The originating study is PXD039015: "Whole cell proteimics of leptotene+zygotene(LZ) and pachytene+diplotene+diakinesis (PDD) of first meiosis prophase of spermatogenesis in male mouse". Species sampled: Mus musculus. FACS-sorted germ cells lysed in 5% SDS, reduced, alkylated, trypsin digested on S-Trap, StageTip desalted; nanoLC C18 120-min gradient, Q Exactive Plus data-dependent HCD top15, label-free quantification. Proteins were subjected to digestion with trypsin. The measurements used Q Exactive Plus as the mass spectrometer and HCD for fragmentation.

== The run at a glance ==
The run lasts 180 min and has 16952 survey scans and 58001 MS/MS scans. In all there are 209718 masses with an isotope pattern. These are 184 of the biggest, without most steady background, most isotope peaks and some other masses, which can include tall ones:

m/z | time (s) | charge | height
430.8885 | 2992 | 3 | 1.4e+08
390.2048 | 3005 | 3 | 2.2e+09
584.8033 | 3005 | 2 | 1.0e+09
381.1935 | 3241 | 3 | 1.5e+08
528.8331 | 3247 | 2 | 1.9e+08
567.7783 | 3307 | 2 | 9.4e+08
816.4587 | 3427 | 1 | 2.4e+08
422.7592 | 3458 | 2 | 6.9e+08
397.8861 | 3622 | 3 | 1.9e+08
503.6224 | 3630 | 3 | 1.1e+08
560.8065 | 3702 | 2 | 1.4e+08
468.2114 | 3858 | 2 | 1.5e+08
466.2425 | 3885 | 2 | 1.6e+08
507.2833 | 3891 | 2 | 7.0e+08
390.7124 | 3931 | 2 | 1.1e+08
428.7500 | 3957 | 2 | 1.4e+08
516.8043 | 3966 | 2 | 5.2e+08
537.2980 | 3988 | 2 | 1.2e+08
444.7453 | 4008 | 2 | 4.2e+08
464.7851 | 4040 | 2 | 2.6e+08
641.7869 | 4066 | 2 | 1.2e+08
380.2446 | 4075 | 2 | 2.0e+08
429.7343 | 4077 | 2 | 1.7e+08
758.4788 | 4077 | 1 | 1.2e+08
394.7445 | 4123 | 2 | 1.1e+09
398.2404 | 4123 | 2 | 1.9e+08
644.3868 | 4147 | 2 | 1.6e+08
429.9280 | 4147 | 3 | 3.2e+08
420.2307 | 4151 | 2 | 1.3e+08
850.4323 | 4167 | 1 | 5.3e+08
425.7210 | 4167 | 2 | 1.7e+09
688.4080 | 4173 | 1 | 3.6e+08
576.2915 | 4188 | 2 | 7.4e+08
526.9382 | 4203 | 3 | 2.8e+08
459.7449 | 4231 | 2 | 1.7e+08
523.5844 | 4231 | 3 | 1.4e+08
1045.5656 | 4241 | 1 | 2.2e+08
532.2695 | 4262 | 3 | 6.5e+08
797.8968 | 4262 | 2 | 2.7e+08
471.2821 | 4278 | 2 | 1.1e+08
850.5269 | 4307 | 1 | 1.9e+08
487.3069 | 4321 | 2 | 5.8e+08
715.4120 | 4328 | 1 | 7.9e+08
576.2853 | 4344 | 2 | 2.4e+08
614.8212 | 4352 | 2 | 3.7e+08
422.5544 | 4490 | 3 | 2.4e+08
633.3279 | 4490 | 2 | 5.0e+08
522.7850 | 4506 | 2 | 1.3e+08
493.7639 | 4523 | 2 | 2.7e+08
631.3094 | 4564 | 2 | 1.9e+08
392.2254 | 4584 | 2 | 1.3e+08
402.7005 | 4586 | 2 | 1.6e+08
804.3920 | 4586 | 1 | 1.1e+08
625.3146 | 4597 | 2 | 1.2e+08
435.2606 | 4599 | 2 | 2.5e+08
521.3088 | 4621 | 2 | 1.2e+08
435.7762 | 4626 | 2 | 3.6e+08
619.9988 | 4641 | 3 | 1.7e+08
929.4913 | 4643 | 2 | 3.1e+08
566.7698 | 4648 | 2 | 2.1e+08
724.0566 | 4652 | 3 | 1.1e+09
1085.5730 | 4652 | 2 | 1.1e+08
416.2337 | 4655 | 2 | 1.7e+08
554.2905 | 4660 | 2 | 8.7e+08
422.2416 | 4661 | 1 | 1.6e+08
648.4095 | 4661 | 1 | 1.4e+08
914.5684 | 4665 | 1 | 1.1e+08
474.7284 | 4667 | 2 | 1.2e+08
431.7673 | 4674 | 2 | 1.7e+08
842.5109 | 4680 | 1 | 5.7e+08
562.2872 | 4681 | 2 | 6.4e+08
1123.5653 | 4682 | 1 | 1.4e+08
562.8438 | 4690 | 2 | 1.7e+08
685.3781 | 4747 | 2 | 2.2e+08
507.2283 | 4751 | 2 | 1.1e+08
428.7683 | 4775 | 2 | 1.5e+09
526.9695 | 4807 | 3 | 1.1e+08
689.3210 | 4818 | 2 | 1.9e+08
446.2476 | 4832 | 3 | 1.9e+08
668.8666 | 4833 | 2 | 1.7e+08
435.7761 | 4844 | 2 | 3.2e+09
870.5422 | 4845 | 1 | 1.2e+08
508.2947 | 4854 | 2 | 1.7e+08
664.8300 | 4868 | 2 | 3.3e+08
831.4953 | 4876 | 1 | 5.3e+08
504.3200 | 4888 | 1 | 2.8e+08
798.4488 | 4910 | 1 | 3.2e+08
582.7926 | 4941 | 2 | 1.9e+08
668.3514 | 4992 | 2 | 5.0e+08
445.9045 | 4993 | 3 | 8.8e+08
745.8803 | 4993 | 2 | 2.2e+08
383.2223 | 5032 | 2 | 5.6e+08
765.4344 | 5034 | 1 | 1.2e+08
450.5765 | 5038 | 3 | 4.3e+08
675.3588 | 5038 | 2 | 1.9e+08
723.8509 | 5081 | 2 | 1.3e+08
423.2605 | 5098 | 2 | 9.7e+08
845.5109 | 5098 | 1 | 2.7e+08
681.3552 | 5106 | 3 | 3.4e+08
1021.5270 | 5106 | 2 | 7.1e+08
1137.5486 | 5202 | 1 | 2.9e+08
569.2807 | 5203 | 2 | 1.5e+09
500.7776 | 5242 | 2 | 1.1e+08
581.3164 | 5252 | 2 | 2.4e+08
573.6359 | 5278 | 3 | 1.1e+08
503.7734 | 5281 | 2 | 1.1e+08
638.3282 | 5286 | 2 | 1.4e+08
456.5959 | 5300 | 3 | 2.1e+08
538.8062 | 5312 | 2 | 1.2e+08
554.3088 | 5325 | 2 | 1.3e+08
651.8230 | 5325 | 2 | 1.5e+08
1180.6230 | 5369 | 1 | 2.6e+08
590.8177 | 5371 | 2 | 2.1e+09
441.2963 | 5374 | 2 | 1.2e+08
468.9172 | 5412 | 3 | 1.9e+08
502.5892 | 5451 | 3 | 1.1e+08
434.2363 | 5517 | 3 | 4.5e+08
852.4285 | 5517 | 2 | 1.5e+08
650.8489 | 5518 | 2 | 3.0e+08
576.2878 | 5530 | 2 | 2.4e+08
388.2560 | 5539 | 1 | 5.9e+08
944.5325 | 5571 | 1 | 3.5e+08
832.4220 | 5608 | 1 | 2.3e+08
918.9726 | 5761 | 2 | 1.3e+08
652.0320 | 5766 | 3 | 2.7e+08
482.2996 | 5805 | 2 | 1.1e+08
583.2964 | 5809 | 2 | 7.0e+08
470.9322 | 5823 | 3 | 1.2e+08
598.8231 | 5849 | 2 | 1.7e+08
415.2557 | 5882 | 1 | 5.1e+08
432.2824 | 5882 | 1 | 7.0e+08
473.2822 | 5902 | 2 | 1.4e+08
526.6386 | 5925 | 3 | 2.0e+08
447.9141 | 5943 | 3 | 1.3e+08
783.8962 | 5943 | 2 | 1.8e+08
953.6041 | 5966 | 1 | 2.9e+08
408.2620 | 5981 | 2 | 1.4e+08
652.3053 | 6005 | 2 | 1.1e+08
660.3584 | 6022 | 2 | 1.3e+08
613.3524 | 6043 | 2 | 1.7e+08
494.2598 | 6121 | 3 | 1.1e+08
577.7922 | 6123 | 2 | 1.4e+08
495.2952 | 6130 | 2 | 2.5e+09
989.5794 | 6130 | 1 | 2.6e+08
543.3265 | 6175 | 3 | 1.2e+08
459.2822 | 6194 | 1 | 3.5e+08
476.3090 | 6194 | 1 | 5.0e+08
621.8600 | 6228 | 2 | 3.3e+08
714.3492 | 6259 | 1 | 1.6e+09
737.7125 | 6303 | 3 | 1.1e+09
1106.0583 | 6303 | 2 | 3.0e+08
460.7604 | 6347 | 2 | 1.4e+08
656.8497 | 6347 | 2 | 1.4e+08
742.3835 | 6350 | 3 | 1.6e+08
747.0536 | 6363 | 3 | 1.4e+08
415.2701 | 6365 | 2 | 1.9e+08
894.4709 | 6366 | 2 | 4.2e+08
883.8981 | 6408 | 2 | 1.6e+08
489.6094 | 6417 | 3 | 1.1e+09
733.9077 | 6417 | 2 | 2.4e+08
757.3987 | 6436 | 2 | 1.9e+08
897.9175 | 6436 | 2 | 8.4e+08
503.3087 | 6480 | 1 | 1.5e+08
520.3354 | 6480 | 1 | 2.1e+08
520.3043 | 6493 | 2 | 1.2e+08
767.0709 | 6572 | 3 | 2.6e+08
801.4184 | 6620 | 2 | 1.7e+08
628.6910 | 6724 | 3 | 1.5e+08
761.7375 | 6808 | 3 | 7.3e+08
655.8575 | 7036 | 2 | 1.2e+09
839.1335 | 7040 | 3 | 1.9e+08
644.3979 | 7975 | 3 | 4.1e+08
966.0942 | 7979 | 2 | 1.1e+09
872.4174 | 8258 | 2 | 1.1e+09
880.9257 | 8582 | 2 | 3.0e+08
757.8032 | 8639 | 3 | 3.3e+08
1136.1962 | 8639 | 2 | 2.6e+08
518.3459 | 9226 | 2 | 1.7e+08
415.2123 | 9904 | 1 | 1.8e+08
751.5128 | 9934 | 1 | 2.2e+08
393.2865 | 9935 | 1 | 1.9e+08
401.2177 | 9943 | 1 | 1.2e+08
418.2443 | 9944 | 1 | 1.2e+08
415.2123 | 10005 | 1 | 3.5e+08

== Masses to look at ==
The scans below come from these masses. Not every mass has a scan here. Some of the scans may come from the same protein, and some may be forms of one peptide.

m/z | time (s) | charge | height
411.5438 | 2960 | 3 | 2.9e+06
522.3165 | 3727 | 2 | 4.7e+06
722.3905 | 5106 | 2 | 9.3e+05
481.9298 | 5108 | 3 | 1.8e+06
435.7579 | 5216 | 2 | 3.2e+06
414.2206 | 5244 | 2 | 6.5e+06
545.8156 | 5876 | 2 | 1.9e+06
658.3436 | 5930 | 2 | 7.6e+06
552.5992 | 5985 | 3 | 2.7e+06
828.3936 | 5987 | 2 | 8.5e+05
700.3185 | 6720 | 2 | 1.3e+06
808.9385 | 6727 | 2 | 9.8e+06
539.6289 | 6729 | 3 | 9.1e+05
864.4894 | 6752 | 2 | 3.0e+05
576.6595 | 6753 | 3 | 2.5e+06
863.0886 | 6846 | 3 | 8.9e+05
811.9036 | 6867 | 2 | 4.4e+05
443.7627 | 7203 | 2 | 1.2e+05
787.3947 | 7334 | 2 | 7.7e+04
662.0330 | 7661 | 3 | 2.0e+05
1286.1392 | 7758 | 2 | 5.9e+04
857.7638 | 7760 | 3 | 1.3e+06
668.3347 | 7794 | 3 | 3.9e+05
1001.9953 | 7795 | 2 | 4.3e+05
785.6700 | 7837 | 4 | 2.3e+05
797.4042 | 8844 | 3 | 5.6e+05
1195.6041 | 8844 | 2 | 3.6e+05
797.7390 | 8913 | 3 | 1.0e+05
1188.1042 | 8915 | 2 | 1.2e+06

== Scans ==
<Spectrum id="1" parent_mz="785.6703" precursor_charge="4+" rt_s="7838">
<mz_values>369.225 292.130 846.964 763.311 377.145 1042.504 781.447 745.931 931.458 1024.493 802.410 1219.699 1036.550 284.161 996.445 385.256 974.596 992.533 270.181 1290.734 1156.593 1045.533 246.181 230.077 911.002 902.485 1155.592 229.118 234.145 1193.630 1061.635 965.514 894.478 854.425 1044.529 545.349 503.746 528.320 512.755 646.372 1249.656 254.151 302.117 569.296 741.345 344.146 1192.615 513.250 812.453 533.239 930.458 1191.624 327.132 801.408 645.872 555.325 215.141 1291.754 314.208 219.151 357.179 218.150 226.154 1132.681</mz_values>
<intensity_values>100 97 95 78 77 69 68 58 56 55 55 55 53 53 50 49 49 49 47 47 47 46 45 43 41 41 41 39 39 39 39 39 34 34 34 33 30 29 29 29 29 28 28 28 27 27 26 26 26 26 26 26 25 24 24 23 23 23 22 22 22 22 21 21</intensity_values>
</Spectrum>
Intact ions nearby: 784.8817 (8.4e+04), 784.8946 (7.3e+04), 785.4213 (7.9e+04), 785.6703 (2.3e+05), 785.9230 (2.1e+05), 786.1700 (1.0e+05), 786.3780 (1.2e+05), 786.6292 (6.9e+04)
Assignment: IDDPKGDISTLYQMASLASASPYKLQVVK selected as M+1
ID confidence: 99%
Could also be: none
What each peak is: 229.118: b2, 246.181: y2, 344.146: b3, 512.755: b10-H2O++, 513.250: b10-NH3++, 569.296: b5, 645.872: y12++, 646.372: y12++ iso1, 741.345: b7, 745.931: y14++, 781.447: y15++, 846.964: y16++, 854.425: b8, 902.485: y17-NH3++, 911.002: y17++, 974.596: y8, 992.533: y18++, 1024.493: b10-H2O, 1042.504: b10, 1061.635: y9, 1132.681: y10, 1155.592: b11, 1156.593: b11 iso1, 1219.699: y11, 1290.734: y12

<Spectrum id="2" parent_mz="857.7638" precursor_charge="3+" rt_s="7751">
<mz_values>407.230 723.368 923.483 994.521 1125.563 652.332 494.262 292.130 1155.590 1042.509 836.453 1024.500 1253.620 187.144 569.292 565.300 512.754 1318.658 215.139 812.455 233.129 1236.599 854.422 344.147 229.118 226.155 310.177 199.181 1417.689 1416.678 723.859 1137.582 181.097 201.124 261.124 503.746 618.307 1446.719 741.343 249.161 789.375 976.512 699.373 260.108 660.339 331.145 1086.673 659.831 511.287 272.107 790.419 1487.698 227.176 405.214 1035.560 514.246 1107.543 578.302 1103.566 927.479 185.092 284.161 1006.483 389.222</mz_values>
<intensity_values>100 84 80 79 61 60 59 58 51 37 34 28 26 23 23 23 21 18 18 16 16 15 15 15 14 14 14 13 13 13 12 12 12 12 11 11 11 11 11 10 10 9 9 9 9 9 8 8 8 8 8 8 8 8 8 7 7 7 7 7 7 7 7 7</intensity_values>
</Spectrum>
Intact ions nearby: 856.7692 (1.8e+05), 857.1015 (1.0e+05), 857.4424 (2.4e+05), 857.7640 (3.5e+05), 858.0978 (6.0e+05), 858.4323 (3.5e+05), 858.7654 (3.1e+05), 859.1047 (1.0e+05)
Assignment: IDDPKGDISTLYQMASLASASPYK
ID confidence: 99%
Could also be: none
What each peak is: 185.092: int SP, 187.144: int TL-CO, 201.124: a2, 215.139: int TL, 226.155: int PK, 229.118: b2, 233.129: int PY-CO, 260.108: int QM, 261.124: int PY, 292.130: int YQ, 310.177: y2, 331.145: int QMA, 344.147: b3, 389.222: y3-H2O, 405.214: int LYQ, 407.230: y3, 494.262: y4, 511.287: int PKGDI, 512.754: b10-H2O++, 565.300: y5, 569.292: b5, 578.302: b11++, 618.307: y12-H2O++, 652.332: y6, 659.831: b12++, 660.339: b12++ iso1, 723.368: y7, 723.859: b13++, 741.343: b7, 789.375: b14++, 836.453: y8, 854.422: b8, 923.483: y9, 976.512: y10-H2O, 994.521: y10, 1024.500: b10-H2O, 1042.509: b10, 1107.543: y11-H2O, 1125.563: y11, 1137.582: b11-H2O, 1155.590: b11, 1236.599: y12-NH3, 1253.620: y12, 1318.658: b12, 1416.678: y13, 1417.689: y13 iso1, 1446.719: b13

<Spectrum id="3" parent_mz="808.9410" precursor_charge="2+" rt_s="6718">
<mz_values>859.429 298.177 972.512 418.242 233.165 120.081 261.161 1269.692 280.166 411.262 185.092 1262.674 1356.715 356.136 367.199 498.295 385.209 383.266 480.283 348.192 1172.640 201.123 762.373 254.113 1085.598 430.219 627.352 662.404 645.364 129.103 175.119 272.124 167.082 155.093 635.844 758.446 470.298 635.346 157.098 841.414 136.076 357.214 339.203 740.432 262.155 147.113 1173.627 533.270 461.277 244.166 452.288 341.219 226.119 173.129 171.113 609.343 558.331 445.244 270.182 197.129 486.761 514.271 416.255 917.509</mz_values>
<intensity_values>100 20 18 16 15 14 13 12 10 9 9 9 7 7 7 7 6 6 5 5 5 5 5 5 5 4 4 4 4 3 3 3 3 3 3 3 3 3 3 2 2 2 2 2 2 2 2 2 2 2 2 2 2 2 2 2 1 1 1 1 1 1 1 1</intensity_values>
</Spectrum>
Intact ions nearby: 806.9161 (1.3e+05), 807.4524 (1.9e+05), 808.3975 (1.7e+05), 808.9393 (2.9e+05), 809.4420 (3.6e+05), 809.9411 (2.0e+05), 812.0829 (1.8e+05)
Assignment: FLSPSLLPGTADGVSR
ID confidence: 99%
Could also be: none
What each peak is: 120.081: imm(F), 129.103: int GV-CO, 157.098: int GV, 167.082: int SP-H2O, 173.129: int LS-CO, 175.119: y1, 185.092: int SP, 201.123: int LS, 233.165: a2, 254.113: int SPS-H2O, 261.161: b2, 262.155: y2, 272.124: int SPS, 280.166: int LSP-H2O, 298.177: int LSP, 348.192: b3, 385.209: int LSPS, 411.262: int PSLL, 418.242: y4, 430.219: y9++, 445.244: b4, 486.761: y10++, 514.271: b5-H2O, 533.270: y5, 627.352: b6-H2O, 635.346: y13++, 635.844: y13++ iso1, 645.364: b6, 740.432: b7-H2O, 758.446: b7, 762.373: y8, 841.414: y9-H2O, 859.429: y9, 972.512: y10, 1085.598: y11, 1172.640: y12, 1269.692: y13, 1356.715: y14

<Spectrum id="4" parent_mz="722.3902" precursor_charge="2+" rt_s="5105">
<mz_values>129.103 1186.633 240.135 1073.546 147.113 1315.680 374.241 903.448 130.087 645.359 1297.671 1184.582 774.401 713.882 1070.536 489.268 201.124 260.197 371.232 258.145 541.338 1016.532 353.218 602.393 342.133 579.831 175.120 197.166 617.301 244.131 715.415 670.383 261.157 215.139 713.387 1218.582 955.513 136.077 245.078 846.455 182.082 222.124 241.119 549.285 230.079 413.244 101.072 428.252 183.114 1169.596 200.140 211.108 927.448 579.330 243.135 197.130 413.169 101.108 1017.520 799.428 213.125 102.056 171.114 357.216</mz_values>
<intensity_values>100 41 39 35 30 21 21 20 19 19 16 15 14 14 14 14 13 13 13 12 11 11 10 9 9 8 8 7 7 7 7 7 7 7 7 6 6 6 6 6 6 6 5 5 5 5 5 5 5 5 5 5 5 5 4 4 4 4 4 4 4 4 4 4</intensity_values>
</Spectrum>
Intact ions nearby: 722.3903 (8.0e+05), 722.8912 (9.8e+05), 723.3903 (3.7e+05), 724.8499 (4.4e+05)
Assignment: KELGLEEGVDNLK
ID confidence: 99%
Could also be: none
What each peak is: 101.108: a1, 102.056: imm(E), 129.103: y1-H2O, 130.087: y1-NH3, 147.113: y1, 171.114: int LG, 215.139: int EL-CO, 230.079: int DN, 240.135: b2-H2O, 241.119: b2-NH3, 243.135: int EL, 258.145: b2, 260.197: y2, 353.218: b3-H2O, 357.216: y3-NH3, 371.232: b3, 374.241: y3, 413.244: int ELGL, 428.252: b4, 489.268: y4, 541.338: b5, 645.359: y6, 670.383: b6, 713.387: parent-H2O++, 713.882: parent-NH3++, 774.401: y7, 799.428: b7, 903.448: y8, 955.513: b9, 1016.532: y9, 1070.536: b10, 1073.546: y10, 1169.596: y11-NH3, 1184.582: b11, 1186.633: y11, 1297.671: b12, 1315.680: y12

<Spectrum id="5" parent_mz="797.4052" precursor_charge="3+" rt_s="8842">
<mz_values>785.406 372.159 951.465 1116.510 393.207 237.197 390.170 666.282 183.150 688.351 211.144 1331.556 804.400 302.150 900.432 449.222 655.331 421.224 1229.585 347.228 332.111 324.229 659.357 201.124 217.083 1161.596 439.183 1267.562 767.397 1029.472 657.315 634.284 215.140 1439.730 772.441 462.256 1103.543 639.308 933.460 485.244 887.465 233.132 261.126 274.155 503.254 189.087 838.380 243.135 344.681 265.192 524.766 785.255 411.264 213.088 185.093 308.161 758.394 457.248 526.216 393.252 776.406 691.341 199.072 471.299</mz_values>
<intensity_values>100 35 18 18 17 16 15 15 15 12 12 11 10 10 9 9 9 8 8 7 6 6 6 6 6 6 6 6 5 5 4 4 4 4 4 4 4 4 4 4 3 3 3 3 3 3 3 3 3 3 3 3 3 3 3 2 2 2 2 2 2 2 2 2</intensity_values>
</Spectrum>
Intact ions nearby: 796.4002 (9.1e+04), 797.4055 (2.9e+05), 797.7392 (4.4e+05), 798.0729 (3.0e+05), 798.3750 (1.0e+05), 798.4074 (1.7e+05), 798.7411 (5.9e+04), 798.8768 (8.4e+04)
Assignment: ELM(+15.99)LPGFFPLLSEDPPEDSLK
ID confidence: 99%
Could also be: none
What each peak is: 183.150: int LP-CO, 185.093: int DP-CO, 189.087: int SE-CO, 199.072: int SE-H2O, 201.124: int LS, 211.144: int LP, 213.088: int DP, 215.140: a2, 217.083: int SE, 233.132: int LM(+15.99)-CO, 243.135: b2, 261.126: int LM(+15.99), 302.150: int PGF, 324.229: int PLL, 332.111: int SED, 344.681: y6++, 347.228: y3, 372.159: b3-H2O, 390.170: b3, 393.207: y7++, 411.264: int PLLS, 439.183: int EDPP, 449.222: int PGFF, 462.256: y4, 471.299: int FPLL, 485.244: b4-H2O, 503.254: b4, 526.216: int PPEDS, 655.331: int PLLSED, 659.357: int PGFFPL, 688.351: y6, 767.397: y7-H2O, 776.406: a7, 785.406: y7, 804.400: b7, 887.465: b8-CH4SO, 900.432: y8, 933.460: b8-H2O, 951.465: b8, 1029.472: y9, 1116.510: y10, 1161.596: b10, 1229.585: y11, 1439.730: y13

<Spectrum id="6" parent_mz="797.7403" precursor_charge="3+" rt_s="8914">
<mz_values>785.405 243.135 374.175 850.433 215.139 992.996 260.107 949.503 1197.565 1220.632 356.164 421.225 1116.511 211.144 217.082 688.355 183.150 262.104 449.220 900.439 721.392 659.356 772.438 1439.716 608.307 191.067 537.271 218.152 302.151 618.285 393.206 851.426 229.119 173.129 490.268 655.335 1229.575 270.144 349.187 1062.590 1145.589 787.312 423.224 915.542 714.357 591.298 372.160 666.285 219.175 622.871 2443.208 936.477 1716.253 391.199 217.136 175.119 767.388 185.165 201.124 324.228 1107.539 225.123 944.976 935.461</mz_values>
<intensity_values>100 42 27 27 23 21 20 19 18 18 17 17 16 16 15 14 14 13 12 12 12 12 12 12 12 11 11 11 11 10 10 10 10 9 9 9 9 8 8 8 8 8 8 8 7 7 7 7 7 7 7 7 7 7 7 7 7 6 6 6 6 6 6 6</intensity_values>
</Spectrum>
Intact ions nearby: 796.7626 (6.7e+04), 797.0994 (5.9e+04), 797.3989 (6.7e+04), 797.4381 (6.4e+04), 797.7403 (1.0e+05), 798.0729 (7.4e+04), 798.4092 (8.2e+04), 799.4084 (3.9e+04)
Assignment: ELMLP(+15.99)GFFPLLSEDPPEDSLK selected as M+1
ID confidence: 80%
Could also be: ELM(+15.99)LPGFFPLLSEDPPEDSLK selected as M+1 (prob. 5%); ELMLPGFFP(+15.99)LLSEDPPEDSLK selected as M+1 (prob. 5%)
What each peak is under the best match: 215.139: a2, 225.123: b2-H2O, 243.135: b2, 324.228: int PLL, 356.164: b3-H2O, 374.175: b3, 393.206: y7++, 449.220: int GFFP, 591.298: y5, 655.335: int PLLSED, 688.355: y6, 767.388: y7-H2O, 785.405: y7, 900.439: y8, 1116.511: y10, 1229.575: y11, 1439.716: y13

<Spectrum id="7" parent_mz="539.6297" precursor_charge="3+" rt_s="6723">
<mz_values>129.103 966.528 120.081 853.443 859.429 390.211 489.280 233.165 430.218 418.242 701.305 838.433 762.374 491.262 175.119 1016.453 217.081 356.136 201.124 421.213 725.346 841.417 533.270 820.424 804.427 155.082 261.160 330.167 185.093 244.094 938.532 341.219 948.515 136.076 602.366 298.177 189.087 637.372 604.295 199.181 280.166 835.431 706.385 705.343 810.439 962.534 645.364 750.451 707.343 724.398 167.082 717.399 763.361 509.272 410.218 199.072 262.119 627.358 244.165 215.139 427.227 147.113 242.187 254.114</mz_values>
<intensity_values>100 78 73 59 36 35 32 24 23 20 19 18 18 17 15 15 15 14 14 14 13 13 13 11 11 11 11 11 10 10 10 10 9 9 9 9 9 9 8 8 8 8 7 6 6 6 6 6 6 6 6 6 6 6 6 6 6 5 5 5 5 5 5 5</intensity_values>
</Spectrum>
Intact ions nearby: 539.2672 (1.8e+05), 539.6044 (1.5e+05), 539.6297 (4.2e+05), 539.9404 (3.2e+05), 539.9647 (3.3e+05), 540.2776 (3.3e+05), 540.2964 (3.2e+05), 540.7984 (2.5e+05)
The same neutral mass as scan 3, at another charge and at about the same time. Shared peaks include that scan's b2, b6, y1, y4, y5, y8, y9 and y9++.
Assignment: FLSPSLLPGTADGVSR
ID confidence: 99%
Could also be: none
What each peak is: 120.081: imm(F), 175.119: y1, 233.165: a2, 244.094: int ADG, 261.160: b2, 280.166: int LSP-H2O, 298.177: int LSP, 418.242: y4, 421.213: y9-H2O++, 430.218: y9++, 533.270: y5, 627.358: b6-H2O, 645.364: b6, 762.374: y8, 841.417: y9-H2O, 859.429: y9

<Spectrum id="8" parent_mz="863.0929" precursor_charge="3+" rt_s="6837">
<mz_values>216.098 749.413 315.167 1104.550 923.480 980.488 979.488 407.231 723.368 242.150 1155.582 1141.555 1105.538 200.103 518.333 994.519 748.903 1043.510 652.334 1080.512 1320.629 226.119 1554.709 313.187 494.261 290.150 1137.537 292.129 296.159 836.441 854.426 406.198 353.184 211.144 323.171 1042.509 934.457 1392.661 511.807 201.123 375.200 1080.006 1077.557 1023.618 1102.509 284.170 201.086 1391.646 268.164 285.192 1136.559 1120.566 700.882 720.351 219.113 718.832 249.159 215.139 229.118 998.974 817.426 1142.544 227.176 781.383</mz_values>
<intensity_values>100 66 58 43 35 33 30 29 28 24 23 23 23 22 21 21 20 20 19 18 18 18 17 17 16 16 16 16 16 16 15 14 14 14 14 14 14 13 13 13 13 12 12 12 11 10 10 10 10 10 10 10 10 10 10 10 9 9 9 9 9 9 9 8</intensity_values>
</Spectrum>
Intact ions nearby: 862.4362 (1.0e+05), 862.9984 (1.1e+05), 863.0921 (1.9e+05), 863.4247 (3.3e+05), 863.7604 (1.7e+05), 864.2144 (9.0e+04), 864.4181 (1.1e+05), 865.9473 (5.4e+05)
Relative to scan 2, the neutral mass is about 15.99 Da heavier. Recurring here: that scan's b11, y3, y4, y6, y7, y8, y9 and y10. Shifted by that mass: that scan's y11 to 1141.555.
Assignment: IDDPKGDISTLYQM(+15.99)ASLASASPYK
ID confidence: 99%
Could also be: none
What each peak is: 201.123: a2, 229.118: b2, 353.184: y7-H2O++, 407.231: y3, 494.261: y4, 652.334: y6, 723.368: y7, 836.441: y8, 854.426: b8, 923.480: y9, 994.519: y10, 1042.509: b10, 1077.557: y11-CH4SO, 1141.555: y11, 1155.582: b11

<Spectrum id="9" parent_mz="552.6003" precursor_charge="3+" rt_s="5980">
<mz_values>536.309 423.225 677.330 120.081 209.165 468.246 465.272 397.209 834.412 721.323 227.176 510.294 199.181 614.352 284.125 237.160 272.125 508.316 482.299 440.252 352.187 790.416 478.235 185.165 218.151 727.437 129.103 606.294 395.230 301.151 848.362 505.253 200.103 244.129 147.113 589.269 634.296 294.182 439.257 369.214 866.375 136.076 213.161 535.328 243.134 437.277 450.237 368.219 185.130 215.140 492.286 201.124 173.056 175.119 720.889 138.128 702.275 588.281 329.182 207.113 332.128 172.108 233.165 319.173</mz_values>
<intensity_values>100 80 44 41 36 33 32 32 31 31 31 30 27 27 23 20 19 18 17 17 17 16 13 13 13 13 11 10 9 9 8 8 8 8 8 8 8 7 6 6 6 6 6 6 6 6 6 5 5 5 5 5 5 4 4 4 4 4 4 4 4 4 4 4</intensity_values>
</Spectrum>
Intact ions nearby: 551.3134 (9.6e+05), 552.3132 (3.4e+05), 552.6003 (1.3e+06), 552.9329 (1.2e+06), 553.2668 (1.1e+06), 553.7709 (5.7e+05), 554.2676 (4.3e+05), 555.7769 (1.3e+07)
Assignment: QKEMDSFLAQMEAK
ID confidence: 90%
Could also be: none
What each peak is: 120.081: imm(F), 129.103: y1-H2O, 147.113: y1, 201.124: y2-NH3, 218.151: y2, 329.182: y3-H2O, 478.235: y4, 588.281: y5-H2O, 589.269: y5-NH3, 606.294: y5, 677.330: y6, 702.275: b6-NH3, 790.416: y7, 848.362: b7-H2O, 866.375: b7

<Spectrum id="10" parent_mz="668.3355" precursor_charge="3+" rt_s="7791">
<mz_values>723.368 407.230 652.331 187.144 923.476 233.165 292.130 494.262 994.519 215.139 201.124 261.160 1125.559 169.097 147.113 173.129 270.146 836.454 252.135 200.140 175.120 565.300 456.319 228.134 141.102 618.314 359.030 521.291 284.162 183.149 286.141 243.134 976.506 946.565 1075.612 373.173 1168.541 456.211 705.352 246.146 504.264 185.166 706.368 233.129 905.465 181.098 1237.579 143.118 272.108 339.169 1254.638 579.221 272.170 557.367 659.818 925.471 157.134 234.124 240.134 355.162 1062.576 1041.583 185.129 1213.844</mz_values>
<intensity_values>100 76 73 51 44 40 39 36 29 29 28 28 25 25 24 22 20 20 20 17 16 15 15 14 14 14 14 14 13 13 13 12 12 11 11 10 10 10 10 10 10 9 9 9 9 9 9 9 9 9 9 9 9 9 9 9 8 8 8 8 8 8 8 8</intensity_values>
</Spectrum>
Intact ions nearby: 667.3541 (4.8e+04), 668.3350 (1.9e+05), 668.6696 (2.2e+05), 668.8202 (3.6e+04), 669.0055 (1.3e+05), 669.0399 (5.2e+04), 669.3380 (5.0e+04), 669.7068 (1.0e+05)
Compared with scan 2, the neutral mass is about 568.28 Da lighter. Recurring here: that scan's y4, y5, y6, y7, y8, y9, y10 and y11. Moved by the same mass: scan 2's b8 to 286.141 (b3 here).
Assignment: GDISTLYQMASLASASPYK
ID confidence: 99%
Could also be: none
What each peak is: 147.113: y1, 157.134: int LA-CO, 173.129: int IS-CO, 185.129: int LA, 187.144: int TL-CO, 201.124: int IS, 215.139: int TL, 286.141: b3, 292.130: int YQ, 355.162: b4-H2O, 373.173: b4, 407.230: y3, 456.211: b5-H2O, 494.262: y4, 565.300: y5, 618.314: y12-H2O++, 652.331: y6, 705.352: y7-H2O, 723.368: y7, 836.454: y8, 905.465: y9-H2O, 923.476: y9, 976.506: y10-H2O, 994.519: y10, 1125.559: y11

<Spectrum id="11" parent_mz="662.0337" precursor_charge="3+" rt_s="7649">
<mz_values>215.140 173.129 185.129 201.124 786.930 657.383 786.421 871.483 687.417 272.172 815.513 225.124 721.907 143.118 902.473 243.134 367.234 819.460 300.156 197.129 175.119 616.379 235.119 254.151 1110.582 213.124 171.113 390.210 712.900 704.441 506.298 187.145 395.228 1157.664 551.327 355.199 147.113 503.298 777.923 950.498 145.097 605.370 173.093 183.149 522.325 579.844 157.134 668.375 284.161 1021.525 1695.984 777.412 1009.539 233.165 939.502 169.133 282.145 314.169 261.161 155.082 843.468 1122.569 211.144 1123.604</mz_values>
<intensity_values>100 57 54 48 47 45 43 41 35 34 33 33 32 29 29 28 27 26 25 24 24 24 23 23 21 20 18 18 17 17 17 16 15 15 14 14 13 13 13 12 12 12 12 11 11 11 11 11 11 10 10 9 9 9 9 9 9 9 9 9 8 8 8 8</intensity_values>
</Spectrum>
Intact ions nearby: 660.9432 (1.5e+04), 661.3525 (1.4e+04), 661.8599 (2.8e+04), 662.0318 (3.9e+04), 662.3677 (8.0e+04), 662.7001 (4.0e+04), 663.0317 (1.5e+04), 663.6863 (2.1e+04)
Assignment: ELGLEEGVDNLKALIQSR
ID confidence: 99%
Could also be: none
What each peak is: 143.118: int LG-CO, 157.134: int AL-CO, 171.113: int LG, 175.119: y1, 185.129: int AL, 215.140: a2, 225.124: b2-H2O, 243.134: b2, 282.145: b3-H2O, 300.156: b3, 390.210: y3, 395.228: b4-H2O, 503.298: y4, 616.379: y5, 657.383: y12++, 687.417: y6, 712.900: y13-H2O++, 721.907: y13++, 777.412: y14-H2O++, 777.923: y14-NH3++, 786.421: y14++, 786.930: y14++ iso1, 815.513: y7, 871.483: y16++, 1157.664: y10

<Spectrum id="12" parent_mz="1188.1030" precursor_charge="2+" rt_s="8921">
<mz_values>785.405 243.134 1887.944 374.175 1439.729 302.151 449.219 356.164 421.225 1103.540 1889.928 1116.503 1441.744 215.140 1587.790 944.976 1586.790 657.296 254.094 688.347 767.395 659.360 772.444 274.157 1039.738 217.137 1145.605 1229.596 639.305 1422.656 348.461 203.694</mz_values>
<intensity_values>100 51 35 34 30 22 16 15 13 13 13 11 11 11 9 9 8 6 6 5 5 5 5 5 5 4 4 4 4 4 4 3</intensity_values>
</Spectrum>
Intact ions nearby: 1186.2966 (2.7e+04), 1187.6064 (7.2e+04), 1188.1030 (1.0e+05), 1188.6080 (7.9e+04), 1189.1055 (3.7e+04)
Assignment: ELMLPGFFPLLSEDPPEDSLK selected as M+1
ID confidence: 90%
Could also be: none
What each peak is: 215.140: a2, 243.134: b2, 302.151: int PGF, 356.164: b3-H2O, 374.175: b3, 449.219: int PGFF, 659.360: int PGFFPL, 688.347: y6, 767.395: y7-H2O, 785.405: y7, 1116.503: y10, 1145.605: b10, 1229.596: y11, 1439.729: y13, 1586.790: y14, 1587.790: y14 iso1, 1887.944: y17

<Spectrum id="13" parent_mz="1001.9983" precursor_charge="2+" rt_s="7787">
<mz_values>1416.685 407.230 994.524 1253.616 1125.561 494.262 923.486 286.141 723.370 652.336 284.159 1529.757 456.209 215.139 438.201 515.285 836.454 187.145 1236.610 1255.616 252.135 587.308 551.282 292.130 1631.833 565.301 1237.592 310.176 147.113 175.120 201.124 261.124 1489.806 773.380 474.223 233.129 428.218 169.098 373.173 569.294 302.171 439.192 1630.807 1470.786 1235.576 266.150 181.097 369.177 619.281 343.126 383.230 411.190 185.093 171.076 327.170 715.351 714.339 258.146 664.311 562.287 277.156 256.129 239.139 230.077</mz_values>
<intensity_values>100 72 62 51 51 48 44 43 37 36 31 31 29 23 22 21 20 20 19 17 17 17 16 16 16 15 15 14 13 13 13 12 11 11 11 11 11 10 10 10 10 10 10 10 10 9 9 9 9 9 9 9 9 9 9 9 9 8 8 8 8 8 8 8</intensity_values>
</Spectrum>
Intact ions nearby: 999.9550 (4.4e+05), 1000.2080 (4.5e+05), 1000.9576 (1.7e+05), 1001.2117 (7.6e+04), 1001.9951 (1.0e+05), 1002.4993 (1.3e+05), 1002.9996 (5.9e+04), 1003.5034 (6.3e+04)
Same neutral mass as scan 10, at another charge and at about the same time. The peaks in common include that scan's y4, y5, y6, y7, y8, y9, y10 and y11.
Assignment: GDISTLYQMASLASASPYK
ID confidence: 99%
Could also be: none
What each peak is: 147.113: y1, 185.093: int SP, 187.145: int TL-CO, 201.124: int IS, 215.139: int TL, 233.129: int PY-CO, 256.129: int ASP, 258.146: a3, 261.124: int PY, 277.156: int LY, 284.159: int IST-H2O, 286.141: b3, 292.130: int YQ, 302.171: int IST, 310.176: y2, 373.173: b4, 407.230: y3, 456.209: b5-H2O, 474.223: b5, 494.262: y4, 565.301: y5, 569.294: b6-H2O, 587.308: b6, 652.336: y6, 723.370: y7, 836.454: y8, 923.486: y9, 994.524: y10, 1125.561: y11, 1236.610: y12-NH3, 1253.616: y12, 1416.685: y13, 1529.757: y14, 1630.807: y15

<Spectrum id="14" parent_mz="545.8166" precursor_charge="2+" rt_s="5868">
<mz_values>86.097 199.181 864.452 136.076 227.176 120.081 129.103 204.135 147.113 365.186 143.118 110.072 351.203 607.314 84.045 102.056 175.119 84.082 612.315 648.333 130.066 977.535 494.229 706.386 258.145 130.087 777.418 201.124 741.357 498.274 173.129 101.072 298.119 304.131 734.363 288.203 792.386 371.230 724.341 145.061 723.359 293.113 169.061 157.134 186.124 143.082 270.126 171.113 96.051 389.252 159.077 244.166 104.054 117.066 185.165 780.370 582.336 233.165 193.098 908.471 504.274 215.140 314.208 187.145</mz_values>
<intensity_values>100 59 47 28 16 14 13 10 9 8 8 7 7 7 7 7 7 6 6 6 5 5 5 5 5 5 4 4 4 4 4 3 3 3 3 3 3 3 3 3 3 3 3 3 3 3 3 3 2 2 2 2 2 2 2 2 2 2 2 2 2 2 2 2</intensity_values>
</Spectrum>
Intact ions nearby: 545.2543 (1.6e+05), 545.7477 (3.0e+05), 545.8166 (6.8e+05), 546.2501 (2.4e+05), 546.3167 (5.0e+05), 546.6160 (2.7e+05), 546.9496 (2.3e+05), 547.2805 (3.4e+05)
Assignment: IISAVIESMK
ID confidence: 99%
Could also be: none
What each peak is: 84.045: imm(E-H2O), 84.082: imm(K-NH3), 86.097: imm(L/I), 102.056: imm(E), 104.054: imm(M), 129.103: y1-H2O, 130.087: y1-NH3, 143.118: int AV-CO, 147.113: y1, 159.077: int SA, 171.113: int AV, 173.129: int IS-CO, 199.181: a2, 201.124: int IS, 227.176: b2, 258.145: int SAV, 314.208: b3, 365.186: y3, 371.230: int ISAV, 494.229: y4, 607.314: y5, 706.386: y6, 777.418: y7, 864.452: y8, 977.535: y9

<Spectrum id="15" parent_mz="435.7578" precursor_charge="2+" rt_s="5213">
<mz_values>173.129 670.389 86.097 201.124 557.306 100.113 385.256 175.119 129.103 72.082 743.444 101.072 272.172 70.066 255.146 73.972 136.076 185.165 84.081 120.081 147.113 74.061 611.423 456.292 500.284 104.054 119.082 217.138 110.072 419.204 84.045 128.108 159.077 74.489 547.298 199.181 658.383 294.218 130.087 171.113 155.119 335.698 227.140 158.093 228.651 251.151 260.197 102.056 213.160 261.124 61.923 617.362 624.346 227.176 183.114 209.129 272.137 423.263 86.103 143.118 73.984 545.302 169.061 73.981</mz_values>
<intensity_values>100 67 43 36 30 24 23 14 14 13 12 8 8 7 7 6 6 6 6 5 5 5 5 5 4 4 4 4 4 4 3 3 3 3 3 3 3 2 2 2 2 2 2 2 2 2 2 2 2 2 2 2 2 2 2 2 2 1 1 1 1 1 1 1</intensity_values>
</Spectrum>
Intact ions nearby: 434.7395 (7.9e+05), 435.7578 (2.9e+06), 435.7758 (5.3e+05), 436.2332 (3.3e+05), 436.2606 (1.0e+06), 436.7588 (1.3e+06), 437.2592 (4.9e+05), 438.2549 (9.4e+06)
Assignment: TVLGDIPR
ID confidence: 99%
Could also be: none
What each peak is: 70.066: imm(P), 72.082: imm(V), 74.061: a1, 86.097: imm(L/I), 143.118: int LG-CO, 158.093: y1-NH3, 171.113: int LG, 173.129: a2, 175.119: y1, 183.114: b2-H2O, 185.165: int VL-CO, 201.124: b2, 213.160: int VL, 255.146: y2-NH3, 272.172: y2, 335.698: y6++, 385.256: y3, 500.284: y4, 557.306: y5, 670.389: y6

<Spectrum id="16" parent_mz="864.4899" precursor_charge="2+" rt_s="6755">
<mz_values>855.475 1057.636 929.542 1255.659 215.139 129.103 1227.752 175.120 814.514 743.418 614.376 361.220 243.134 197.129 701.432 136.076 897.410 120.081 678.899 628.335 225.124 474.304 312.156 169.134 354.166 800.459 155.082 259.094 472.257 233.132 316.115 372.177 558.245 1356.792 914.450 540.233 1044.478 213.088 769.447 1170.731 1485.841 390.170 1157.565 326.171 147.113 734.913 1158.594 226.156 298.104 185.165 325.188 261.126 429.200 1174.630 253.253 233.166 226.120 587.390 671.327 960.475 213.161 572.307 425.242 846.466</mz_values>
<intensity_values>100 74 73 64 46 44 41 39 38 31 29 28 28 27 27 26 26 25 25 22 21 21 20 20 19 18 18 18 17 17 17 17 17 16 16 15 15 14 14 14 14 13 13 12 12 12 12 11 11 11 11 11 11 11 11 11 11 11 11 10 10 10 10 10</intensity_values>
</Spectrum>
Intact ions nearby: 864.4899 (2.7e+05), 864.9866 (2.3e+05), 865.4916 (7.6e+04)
Assignment: ELEEGLKDINLLSVR
ID confidence: 90%
Could also be: none
What each peak is: 175.120: y1, 215.139: a2, 225.124: b2-H2O, 243.134: b2, 259.094: int EE, 298.104: int EEG-H2O, 316.115: int EEG, 354.166: b3-H2O, 361.220: y3, 372.177: b3, 429.200: int LEEG, 474.304: y4, 540.233: b5-H2O, 558.245: b5, 587.390: y5, 614.376: y11++, 671.327: b6, 678.899: y12++, 701.432: y6, 734.913: y13-NH3++, 743.418: y13++, 814.514: y7, 855.475: parent-H2O++, 914.450: b8, 929.542: y8, 1057.636: y9, 1170.731: y10, 1227.752: y11, 1356.792: y12, 1485.841: y13

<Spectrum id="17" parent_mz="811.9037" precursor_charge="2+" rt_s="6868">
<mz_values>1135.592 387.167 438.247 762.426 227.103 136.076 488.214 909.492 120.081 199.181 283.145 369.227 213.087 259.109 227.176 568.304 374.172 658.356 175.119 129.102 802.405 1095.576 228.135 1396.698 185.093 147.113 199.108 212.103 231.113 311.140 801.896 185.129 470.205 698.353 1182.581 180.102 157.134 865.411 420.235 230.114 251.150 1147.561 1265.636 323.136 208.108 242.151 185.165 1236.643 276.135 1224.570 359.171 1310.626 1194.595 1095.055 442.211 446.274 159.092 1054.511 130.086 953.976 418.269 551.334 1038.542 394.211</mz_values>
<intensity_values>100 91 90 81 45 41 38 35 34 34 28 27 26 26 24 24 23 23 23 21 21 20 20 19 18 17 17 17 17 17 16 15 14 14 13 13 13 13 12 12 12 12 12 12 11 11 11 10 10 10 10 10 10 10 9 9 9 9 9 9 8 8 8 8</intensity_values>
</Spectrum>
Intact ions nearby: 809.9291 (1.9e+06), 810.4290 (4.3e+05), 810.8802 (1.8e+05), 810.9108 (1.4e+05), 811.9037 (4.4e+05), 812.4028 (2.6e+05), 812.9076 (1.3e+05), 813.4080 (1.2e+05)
Assignment: (-17.03)-QFQTPEFPNLPGHK
ID confidence: 99%
Could also be: none
What each peak is: 120.081: imm(F), 129.102: y1-H2O, 130.086: y1-NH3, 147.113: y1, 199.108: int TP, 212.103: int PN, 227.103: int PE, 228.135: int NL, 230.114: int QT, 231.113: a2, 259.109: b2, 276.135: int FQ, 359.171: a3, 374.172: int PEF, 387.167: b3, 420.235: y4-H2O, 438.247: y4, 470.205: b4-H2O, 488.214: b4, 551.334: y5, 568.304: y10++, 698.353: int PEFPNL, 762.426: y7, 909.492: y8, 1038.542: y9, 1135.592: y10, 1236.643: y11

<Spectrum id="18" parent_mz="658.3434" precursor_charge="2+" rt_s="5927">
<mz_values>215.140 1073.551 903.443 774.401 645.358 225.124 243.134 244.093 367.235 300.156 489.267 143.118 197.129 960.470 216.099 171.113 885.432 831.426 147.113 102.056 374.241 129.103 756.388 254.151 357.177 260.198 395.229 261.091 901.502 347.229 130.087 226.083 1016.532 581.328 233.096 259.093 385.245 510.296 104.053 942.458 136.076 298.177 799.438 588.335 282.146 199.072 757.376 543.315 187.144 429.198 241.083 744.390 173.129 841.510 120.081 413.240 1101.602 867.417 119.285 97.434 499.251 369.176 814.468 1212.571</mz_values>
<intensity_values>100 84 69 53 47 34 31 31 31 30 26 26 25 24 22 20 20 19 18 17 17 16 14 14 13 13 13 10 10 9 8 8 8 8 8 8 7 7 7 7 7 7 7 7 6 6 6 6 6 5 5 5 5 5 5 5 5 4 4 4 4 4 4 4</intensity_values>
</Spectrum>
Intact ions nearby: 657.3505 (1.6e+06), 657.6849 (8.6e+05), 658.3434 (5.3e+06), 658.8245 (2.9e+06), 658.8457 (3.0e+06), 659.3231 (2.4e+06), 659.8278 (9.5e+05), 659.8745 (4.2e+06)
Against scan 4, the neutral mass is about 128.09 Da lighter. The peaks in common include that scan's y2, y3, y4, y6, y7, y8, y9 and y10. Shifted by that mass: scan 4's b3 to 243.134 (b2 here), b4 to 300.156 (b3 here), b5 to 413.240 (b4 here).
Assignment: ELGLEEGVDNLK
ID confidence: 99%
Could also be: none
What each peak is: 102.056: a1, 129.103: y1-H2O, 130.087: y1-NH3, 143.118: int LG-CO, 147.113: y1, 171.113: int LG, 215.140: a2, 225.124: b2-H2O, 241.083: int EE-H2O, 243.134: b2, 259.093: int EE, 260.198: y2, 282.146: b3-H2O, 300.156: b3, 374.241: y3, 385.245: a4, 395.229: b4-H2O, 413.240: b4, 429.198: int GLEE, 489.267: y4, 588.335: y5, 645.358: y6, 756.388: y7-H2O, 757.376: y7-NH3, 774.401: y7, 885.432: y8-H2O, 903.443: y8, 1016.532: y9, 1073.551: y10

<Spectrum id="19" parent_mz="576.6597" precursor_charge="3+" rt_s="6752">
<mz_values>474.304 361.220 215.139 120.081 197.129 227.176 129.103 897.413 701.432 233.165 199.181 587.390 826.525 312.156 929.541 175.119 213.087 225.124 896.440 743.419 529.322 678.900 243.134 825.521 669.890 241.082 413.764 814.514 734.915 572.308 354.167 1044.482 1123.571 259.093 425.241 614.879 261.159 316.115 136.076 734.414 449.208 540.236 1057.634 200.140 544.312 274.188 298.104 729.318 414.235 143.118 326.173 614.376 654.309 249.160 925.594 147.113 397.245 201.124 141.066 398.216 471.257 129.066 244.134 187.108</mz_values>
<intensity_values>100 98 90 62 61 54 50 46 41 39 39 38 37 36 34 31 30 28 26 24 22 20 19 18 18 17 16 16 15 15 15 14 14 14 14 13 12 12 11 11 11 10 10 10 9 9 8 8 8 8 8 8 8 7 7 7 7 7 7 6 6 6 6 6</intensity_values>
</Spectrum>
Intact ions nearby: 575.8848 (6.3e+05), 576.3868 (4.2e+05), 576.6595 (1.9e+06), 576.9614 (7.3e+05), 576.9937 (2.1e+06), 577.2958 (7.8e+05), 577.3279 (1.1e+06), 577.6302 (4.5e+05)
The same neutral mass as scan 16, in a different charge state and at about the same time. The peaks in common include that scan's y5, y6, y7, y8, y9, y11++, y12++ and y13++.
Assignment: ELEEGLKDINLLSVR
ID confidence: 99%
Could also be: none
What each peak is: 175.119: y1, 187.108: int SV, 199.181: int LL-CO, 201.124: int LS, 215.139: a2, 225.124: b2-H2O, 227.176: int LL, 241.082: int EE-H2O, 243.134: b2, 259.093: int EE, 274.188: y2, 298.104: int EEG-H2O, 316.115: int EEG, 354.167: b3-H2O, 361.220: y3, 414.235: int GLKD, 471.257: int KDIN, 474.304: y4, 529.322: y9++, 540.236: b5-H2O, 587.390: y5, 614.376: y11++, 669.890: y12-H2O++, 678.900: y12++, 701.432: y6, 734.414: y13-H2O++, 734.915: y13-H2O++ iso1, 743.419: y13++, 814.514: y7, 896.440: b8-H2O, 929.541: y8, 1057.634: y9, 1123.571: b10-H2O
Likely co-fragmented peptide: LFPDVLFPADSEHNK (3+), giving 147.113: y1, 261.159: b2, 398.216: y3, 572.308: b5, 729.318: y6, 897.413: y8, 1044.482: y9

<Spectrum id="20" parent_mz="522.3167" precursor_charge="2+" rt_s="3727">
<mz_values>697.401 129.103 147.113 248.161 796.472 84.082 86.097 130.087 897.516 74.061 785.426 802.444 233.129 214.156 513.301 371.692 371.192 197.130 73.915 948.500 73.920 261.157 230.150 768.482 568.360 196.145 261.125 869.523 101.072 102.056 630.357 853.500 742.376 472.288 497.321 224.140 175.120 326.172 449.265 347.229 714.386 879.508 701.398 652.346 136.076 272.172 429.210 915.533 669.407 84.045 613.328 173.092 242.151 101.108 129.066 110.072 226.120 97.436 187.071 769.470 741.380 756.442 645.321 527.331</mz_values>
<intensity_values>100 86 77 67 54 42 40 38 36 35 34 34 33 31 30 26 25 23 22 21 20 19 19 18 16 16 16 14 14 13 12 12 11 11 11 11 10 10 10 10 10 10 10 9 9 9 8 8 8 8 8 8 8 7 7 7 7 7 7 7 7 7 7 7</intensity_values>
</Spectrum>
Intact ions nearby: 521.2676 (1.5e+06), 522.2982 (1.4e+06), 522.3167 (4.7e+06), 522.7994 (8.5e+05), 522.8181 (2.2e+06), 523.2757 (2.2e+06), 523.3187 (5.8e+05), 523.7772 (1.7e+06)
Assignment: RLQVAEVTK
ID confidence: 98%
Could also be: none
What each peak is: 74.061: imm(T), 84.045: imm(E-H2O), 84.082: imm(K-NH3), 86.097: imm(L/I), 101.072: imm(Q), 101.108: imm(K), 102.056: imm(E), 129.103: y1-H2O, 130.087: y1-NH3, 147.113: y1, 214.156: int LQ-CO, 230.150: y2-H2O, 242.151: int LQ, 248.161: y2, 347.229: y3, 449.265: b8++, 497.321: b4, 568.360: b5, 669.407: a6, 697.401: b6, 796.472: b7, 869.523: y8-H2O, 879.508: b8-H2O, 897.516: b8

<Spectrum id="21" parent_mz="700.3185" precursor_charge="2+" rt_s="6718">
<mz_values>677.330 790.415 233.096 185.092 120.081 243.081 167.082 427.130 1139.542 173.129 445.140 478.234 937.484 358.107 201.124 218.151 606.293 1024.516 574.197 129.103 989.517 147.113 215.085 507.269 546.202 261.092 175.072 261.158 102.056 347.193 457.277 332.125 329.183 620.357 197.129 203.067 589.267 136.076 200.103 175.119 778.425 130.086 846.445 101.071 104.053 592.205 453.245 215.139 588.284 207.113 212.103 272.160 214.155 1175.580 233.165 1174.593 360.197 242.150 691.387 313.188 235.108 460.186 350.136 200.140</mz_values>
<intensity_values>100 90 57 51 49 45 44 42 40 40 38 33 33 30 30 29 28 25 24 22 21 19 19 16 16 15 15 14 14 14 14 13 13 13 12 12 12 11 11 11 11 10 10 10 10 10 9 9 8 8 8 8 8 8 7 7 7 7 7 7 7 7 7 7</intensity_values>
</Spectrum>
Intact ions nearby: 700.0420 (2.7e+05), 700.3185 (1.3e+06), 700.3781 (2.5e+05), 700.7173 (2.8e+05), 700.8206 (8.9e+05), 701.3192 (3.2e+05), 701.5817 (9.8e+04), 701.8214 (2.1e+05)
Relative to scan 9, the neutral mass is about 256.16 Da lighter. Recurring here: that scan's y1, y2, y4, y5, y6 and y7.
Assignment: EMDSFLAQMEAK
ID confidence: 99%
Could also be: none
What each peak is: 101.071: imm(Q), 102.056: a1, 104.053: imm(M), 120.081: imm(F), 129.103: y1-H2O, 130.086: y1-NH3, 147.113: y1, 175.072: int DS-CO, 200.103: int AQ, 200.140: y2-H2O, 201.124: y2-NH3, 203.067: int DS, 207.113: int SF-CO, 218.151: y2, 233.096: a2, 233.165: int FL-CO, 235.108: int SF, 243.081: b2-H2O, 261.092: b2, 261.158: int FL, 313.188: int LAQ, 329.183: y3-H2O, 332.125: int DSF-H2O, 347.193: y3, 350.136: int DSF, 358.107: b3-H2O, 445.140: b4-H2O, 460.186: int AQME, 478.234: y4, 588.284: y5-H2O, 589.267: y5-NH3, 592.205: b5-H2O, 606.293: y5, 677.330: y6, 790.415: y7, 937.484: y8, 1024.516: y9, 1139.542: y10

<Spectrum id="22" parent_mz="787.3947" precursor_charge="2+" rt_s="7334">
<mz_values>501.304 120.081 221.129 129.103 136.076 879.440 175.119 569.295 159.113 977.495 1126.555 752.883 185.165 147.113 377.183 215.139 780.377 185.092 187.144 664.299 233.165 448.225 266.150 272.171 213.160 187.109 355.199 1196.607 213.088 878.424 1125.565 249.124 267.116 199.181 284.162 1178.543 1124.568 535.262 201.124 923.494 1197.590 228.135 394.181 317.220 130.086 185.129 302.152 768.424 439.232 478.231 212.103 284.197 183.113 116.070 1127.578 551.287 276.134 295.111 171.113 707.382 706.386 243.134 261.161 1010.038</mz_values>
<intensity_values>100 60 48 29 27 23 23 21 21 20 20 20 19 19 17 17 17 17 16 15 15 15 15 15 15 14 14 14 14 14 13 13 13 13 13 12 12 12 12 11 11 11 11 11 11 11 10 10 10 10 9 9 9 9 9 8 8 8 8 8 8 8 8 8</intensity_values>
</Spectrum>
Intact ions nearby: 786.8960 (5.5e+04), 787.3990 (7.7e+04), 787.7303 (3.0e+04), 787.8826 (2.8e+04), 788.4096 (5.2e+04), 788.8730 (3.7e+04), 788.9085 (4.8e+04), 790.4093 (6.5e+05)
Assignment: TFQAFVTIADAEMK selected as M+2
ID confidence: 99%
Could also be: none
What each peak is: 120.081: imm(F), 129.103: y1-H2O, 130.086: y1-NH3, 147.113: y1, 221.129: a2, 249.124: b2, 377.183: b3, 448.225: b4, 478.231: y4, 664.299: y6, 878.424: y8, 977.495: y9, 1124.568: y10, 1125.565: y10 iso1

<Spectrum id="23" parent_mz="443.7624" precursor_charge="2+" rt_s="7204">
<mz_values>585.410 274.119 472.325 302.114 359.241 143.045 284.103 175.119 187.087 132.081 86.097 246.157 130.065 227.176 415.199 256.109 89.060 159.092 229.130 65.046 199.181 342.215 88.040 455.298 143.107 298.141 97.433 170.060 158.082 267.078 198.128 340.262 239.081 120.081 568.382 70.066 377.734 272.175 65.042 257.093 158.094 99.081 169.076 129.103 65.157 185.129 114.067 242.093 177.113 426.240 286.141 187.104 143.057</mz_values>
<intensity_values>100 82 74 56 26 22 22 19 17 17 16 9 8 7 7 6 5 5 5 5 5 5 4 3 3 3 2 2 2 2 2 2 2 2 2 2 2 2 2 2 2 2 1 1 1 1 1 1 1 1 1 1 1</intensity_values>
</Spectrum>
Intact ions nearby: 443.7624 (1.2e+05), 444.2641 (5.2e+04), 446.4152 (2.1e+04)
Assignment: DWLLLAR
ID confidence: 99%
Could also be: none
What each peak is: 86.097: imm(L/I), 88.040: a1, 158.094: y1-NH3, 159.092: imm(W), 175.119: y1, 185.129: int LA, 199.181: int LL-CO, 227.176: int LL, 229.130: y2-NH3, 246.157: y2, 274.119: a2, 284.103: b2-H2O, 302.114: b2, 340.262: int LLL, 342.215: y3-NH3, 359.241: y3, 377.734: y6-NH3++, 415.199: b3, 455.298: y4-NH3, 472.325: y4, 568.382: y5-NH3, 585.410: y5

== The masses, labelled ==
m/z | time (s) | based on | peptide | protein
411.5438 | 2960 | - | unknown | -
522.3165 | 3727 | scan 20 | RLQVAEVTK | M1ap
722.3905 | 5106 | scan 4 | KELGLEEGVDNLK | Dnajc9
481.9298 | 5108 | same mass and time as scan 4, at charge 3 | KELGLEEGVDNLK | Dnajc9
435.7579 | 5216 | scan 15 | TVLGDIPR | Spata22
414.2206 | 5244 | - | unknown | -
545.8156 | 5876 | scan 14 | IISAVIESMK | Spata22
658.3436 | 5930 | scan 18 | ELGLEEGVDNLK | Dnajc9
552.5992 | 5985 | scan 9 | QKEMDSFLAQMEAK | Dnajc9
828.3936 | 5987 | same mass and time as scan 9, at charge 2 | QKEMDSFLAQMEAK | Dnajc9
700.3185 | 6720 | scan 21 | EMDSFLAQMEAK | Dnajc9
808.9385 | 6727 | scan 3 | FLSPSLLPGTADGVSR | M1ap
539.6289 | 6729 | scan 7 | FLSPSLLPGTADGVSR | M1ap
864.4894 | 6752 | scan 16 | ELEEGLKDINLLSVR | M1ap
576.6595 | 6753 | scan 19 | ELEEGLKDINLLSVR | M1ap
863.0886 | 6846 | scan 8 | IDDPKGDISTLYQM(+15.99)ASLASASPYK | M1ap
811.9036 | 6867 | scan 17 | (-17.03)-QFQTPEFPNLPGHK | Spata22
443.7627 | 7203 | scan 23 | DWLLLAR | M1ap
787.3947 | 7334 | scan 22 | TFQAFVTIADAEMK selected as M+2 | Spata22
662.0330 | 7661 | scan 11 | ELGLEEGVDNLKALIQSR | Dnajc9
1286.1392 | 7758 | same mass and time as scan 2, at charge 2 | IDDPKGDISTLYQMASLASASPYK | M1ap
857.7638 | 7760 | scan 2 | IDDPKGDISTLYQMASLASASPYK | M1ap
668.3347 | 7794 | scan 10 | GDISTLYQMASLASASPYK | M1ap
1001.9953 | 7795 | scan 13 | GDISTLYQMASLASASPYK | M1ap
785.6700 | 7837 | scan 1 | IDDPKGDISTLYQMASLASASPYKLQVVK selected as M+1 | M1ap
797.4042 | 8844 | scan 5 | ELM(+15.99)LPGFFPLLSEDPPEDSLK | M1ap
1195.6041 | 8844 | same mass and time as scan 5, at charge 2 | ELM(+15.99)LPGFFPLLSEDPPEDSLK | M1ap
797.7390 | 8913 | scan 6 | ELMLP(+15.99)GFFPLLSEDPPEDSLK selected as M+1 (site uncertain) | M1ap
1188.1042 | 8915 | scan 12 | ELMLPGFFPLLSEDPPEDSLK selected as M+1 | M1ap

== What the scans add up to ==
- Scans 1, 2, 3, 5, 6, 7, 8, 10, 12, 13, 16, 19, 20 and 23: 8 peptides of Meiosis 1 arrest protein (M1ap, Q9Z0E1). These scans cover residues 157-180, 267-311, 361-367 and 404-424 of its 529 residues.
- Scans 4, 9, 11, 18 and 21: 5 peptides of DnaJ homolog subfamily C member 9 (Dnajc9, Q91WN1). These scans cover residues 205-223 and 228-241 of its 259 residues.
- Scans 14, 15, 17 and 22: 4 peptides of Spermatogenesis-associated protein 22 (Spata22, Q5SV06). These scans cover residues 154-167, 209-216, 237-246 and 336-349 of its 358 residues.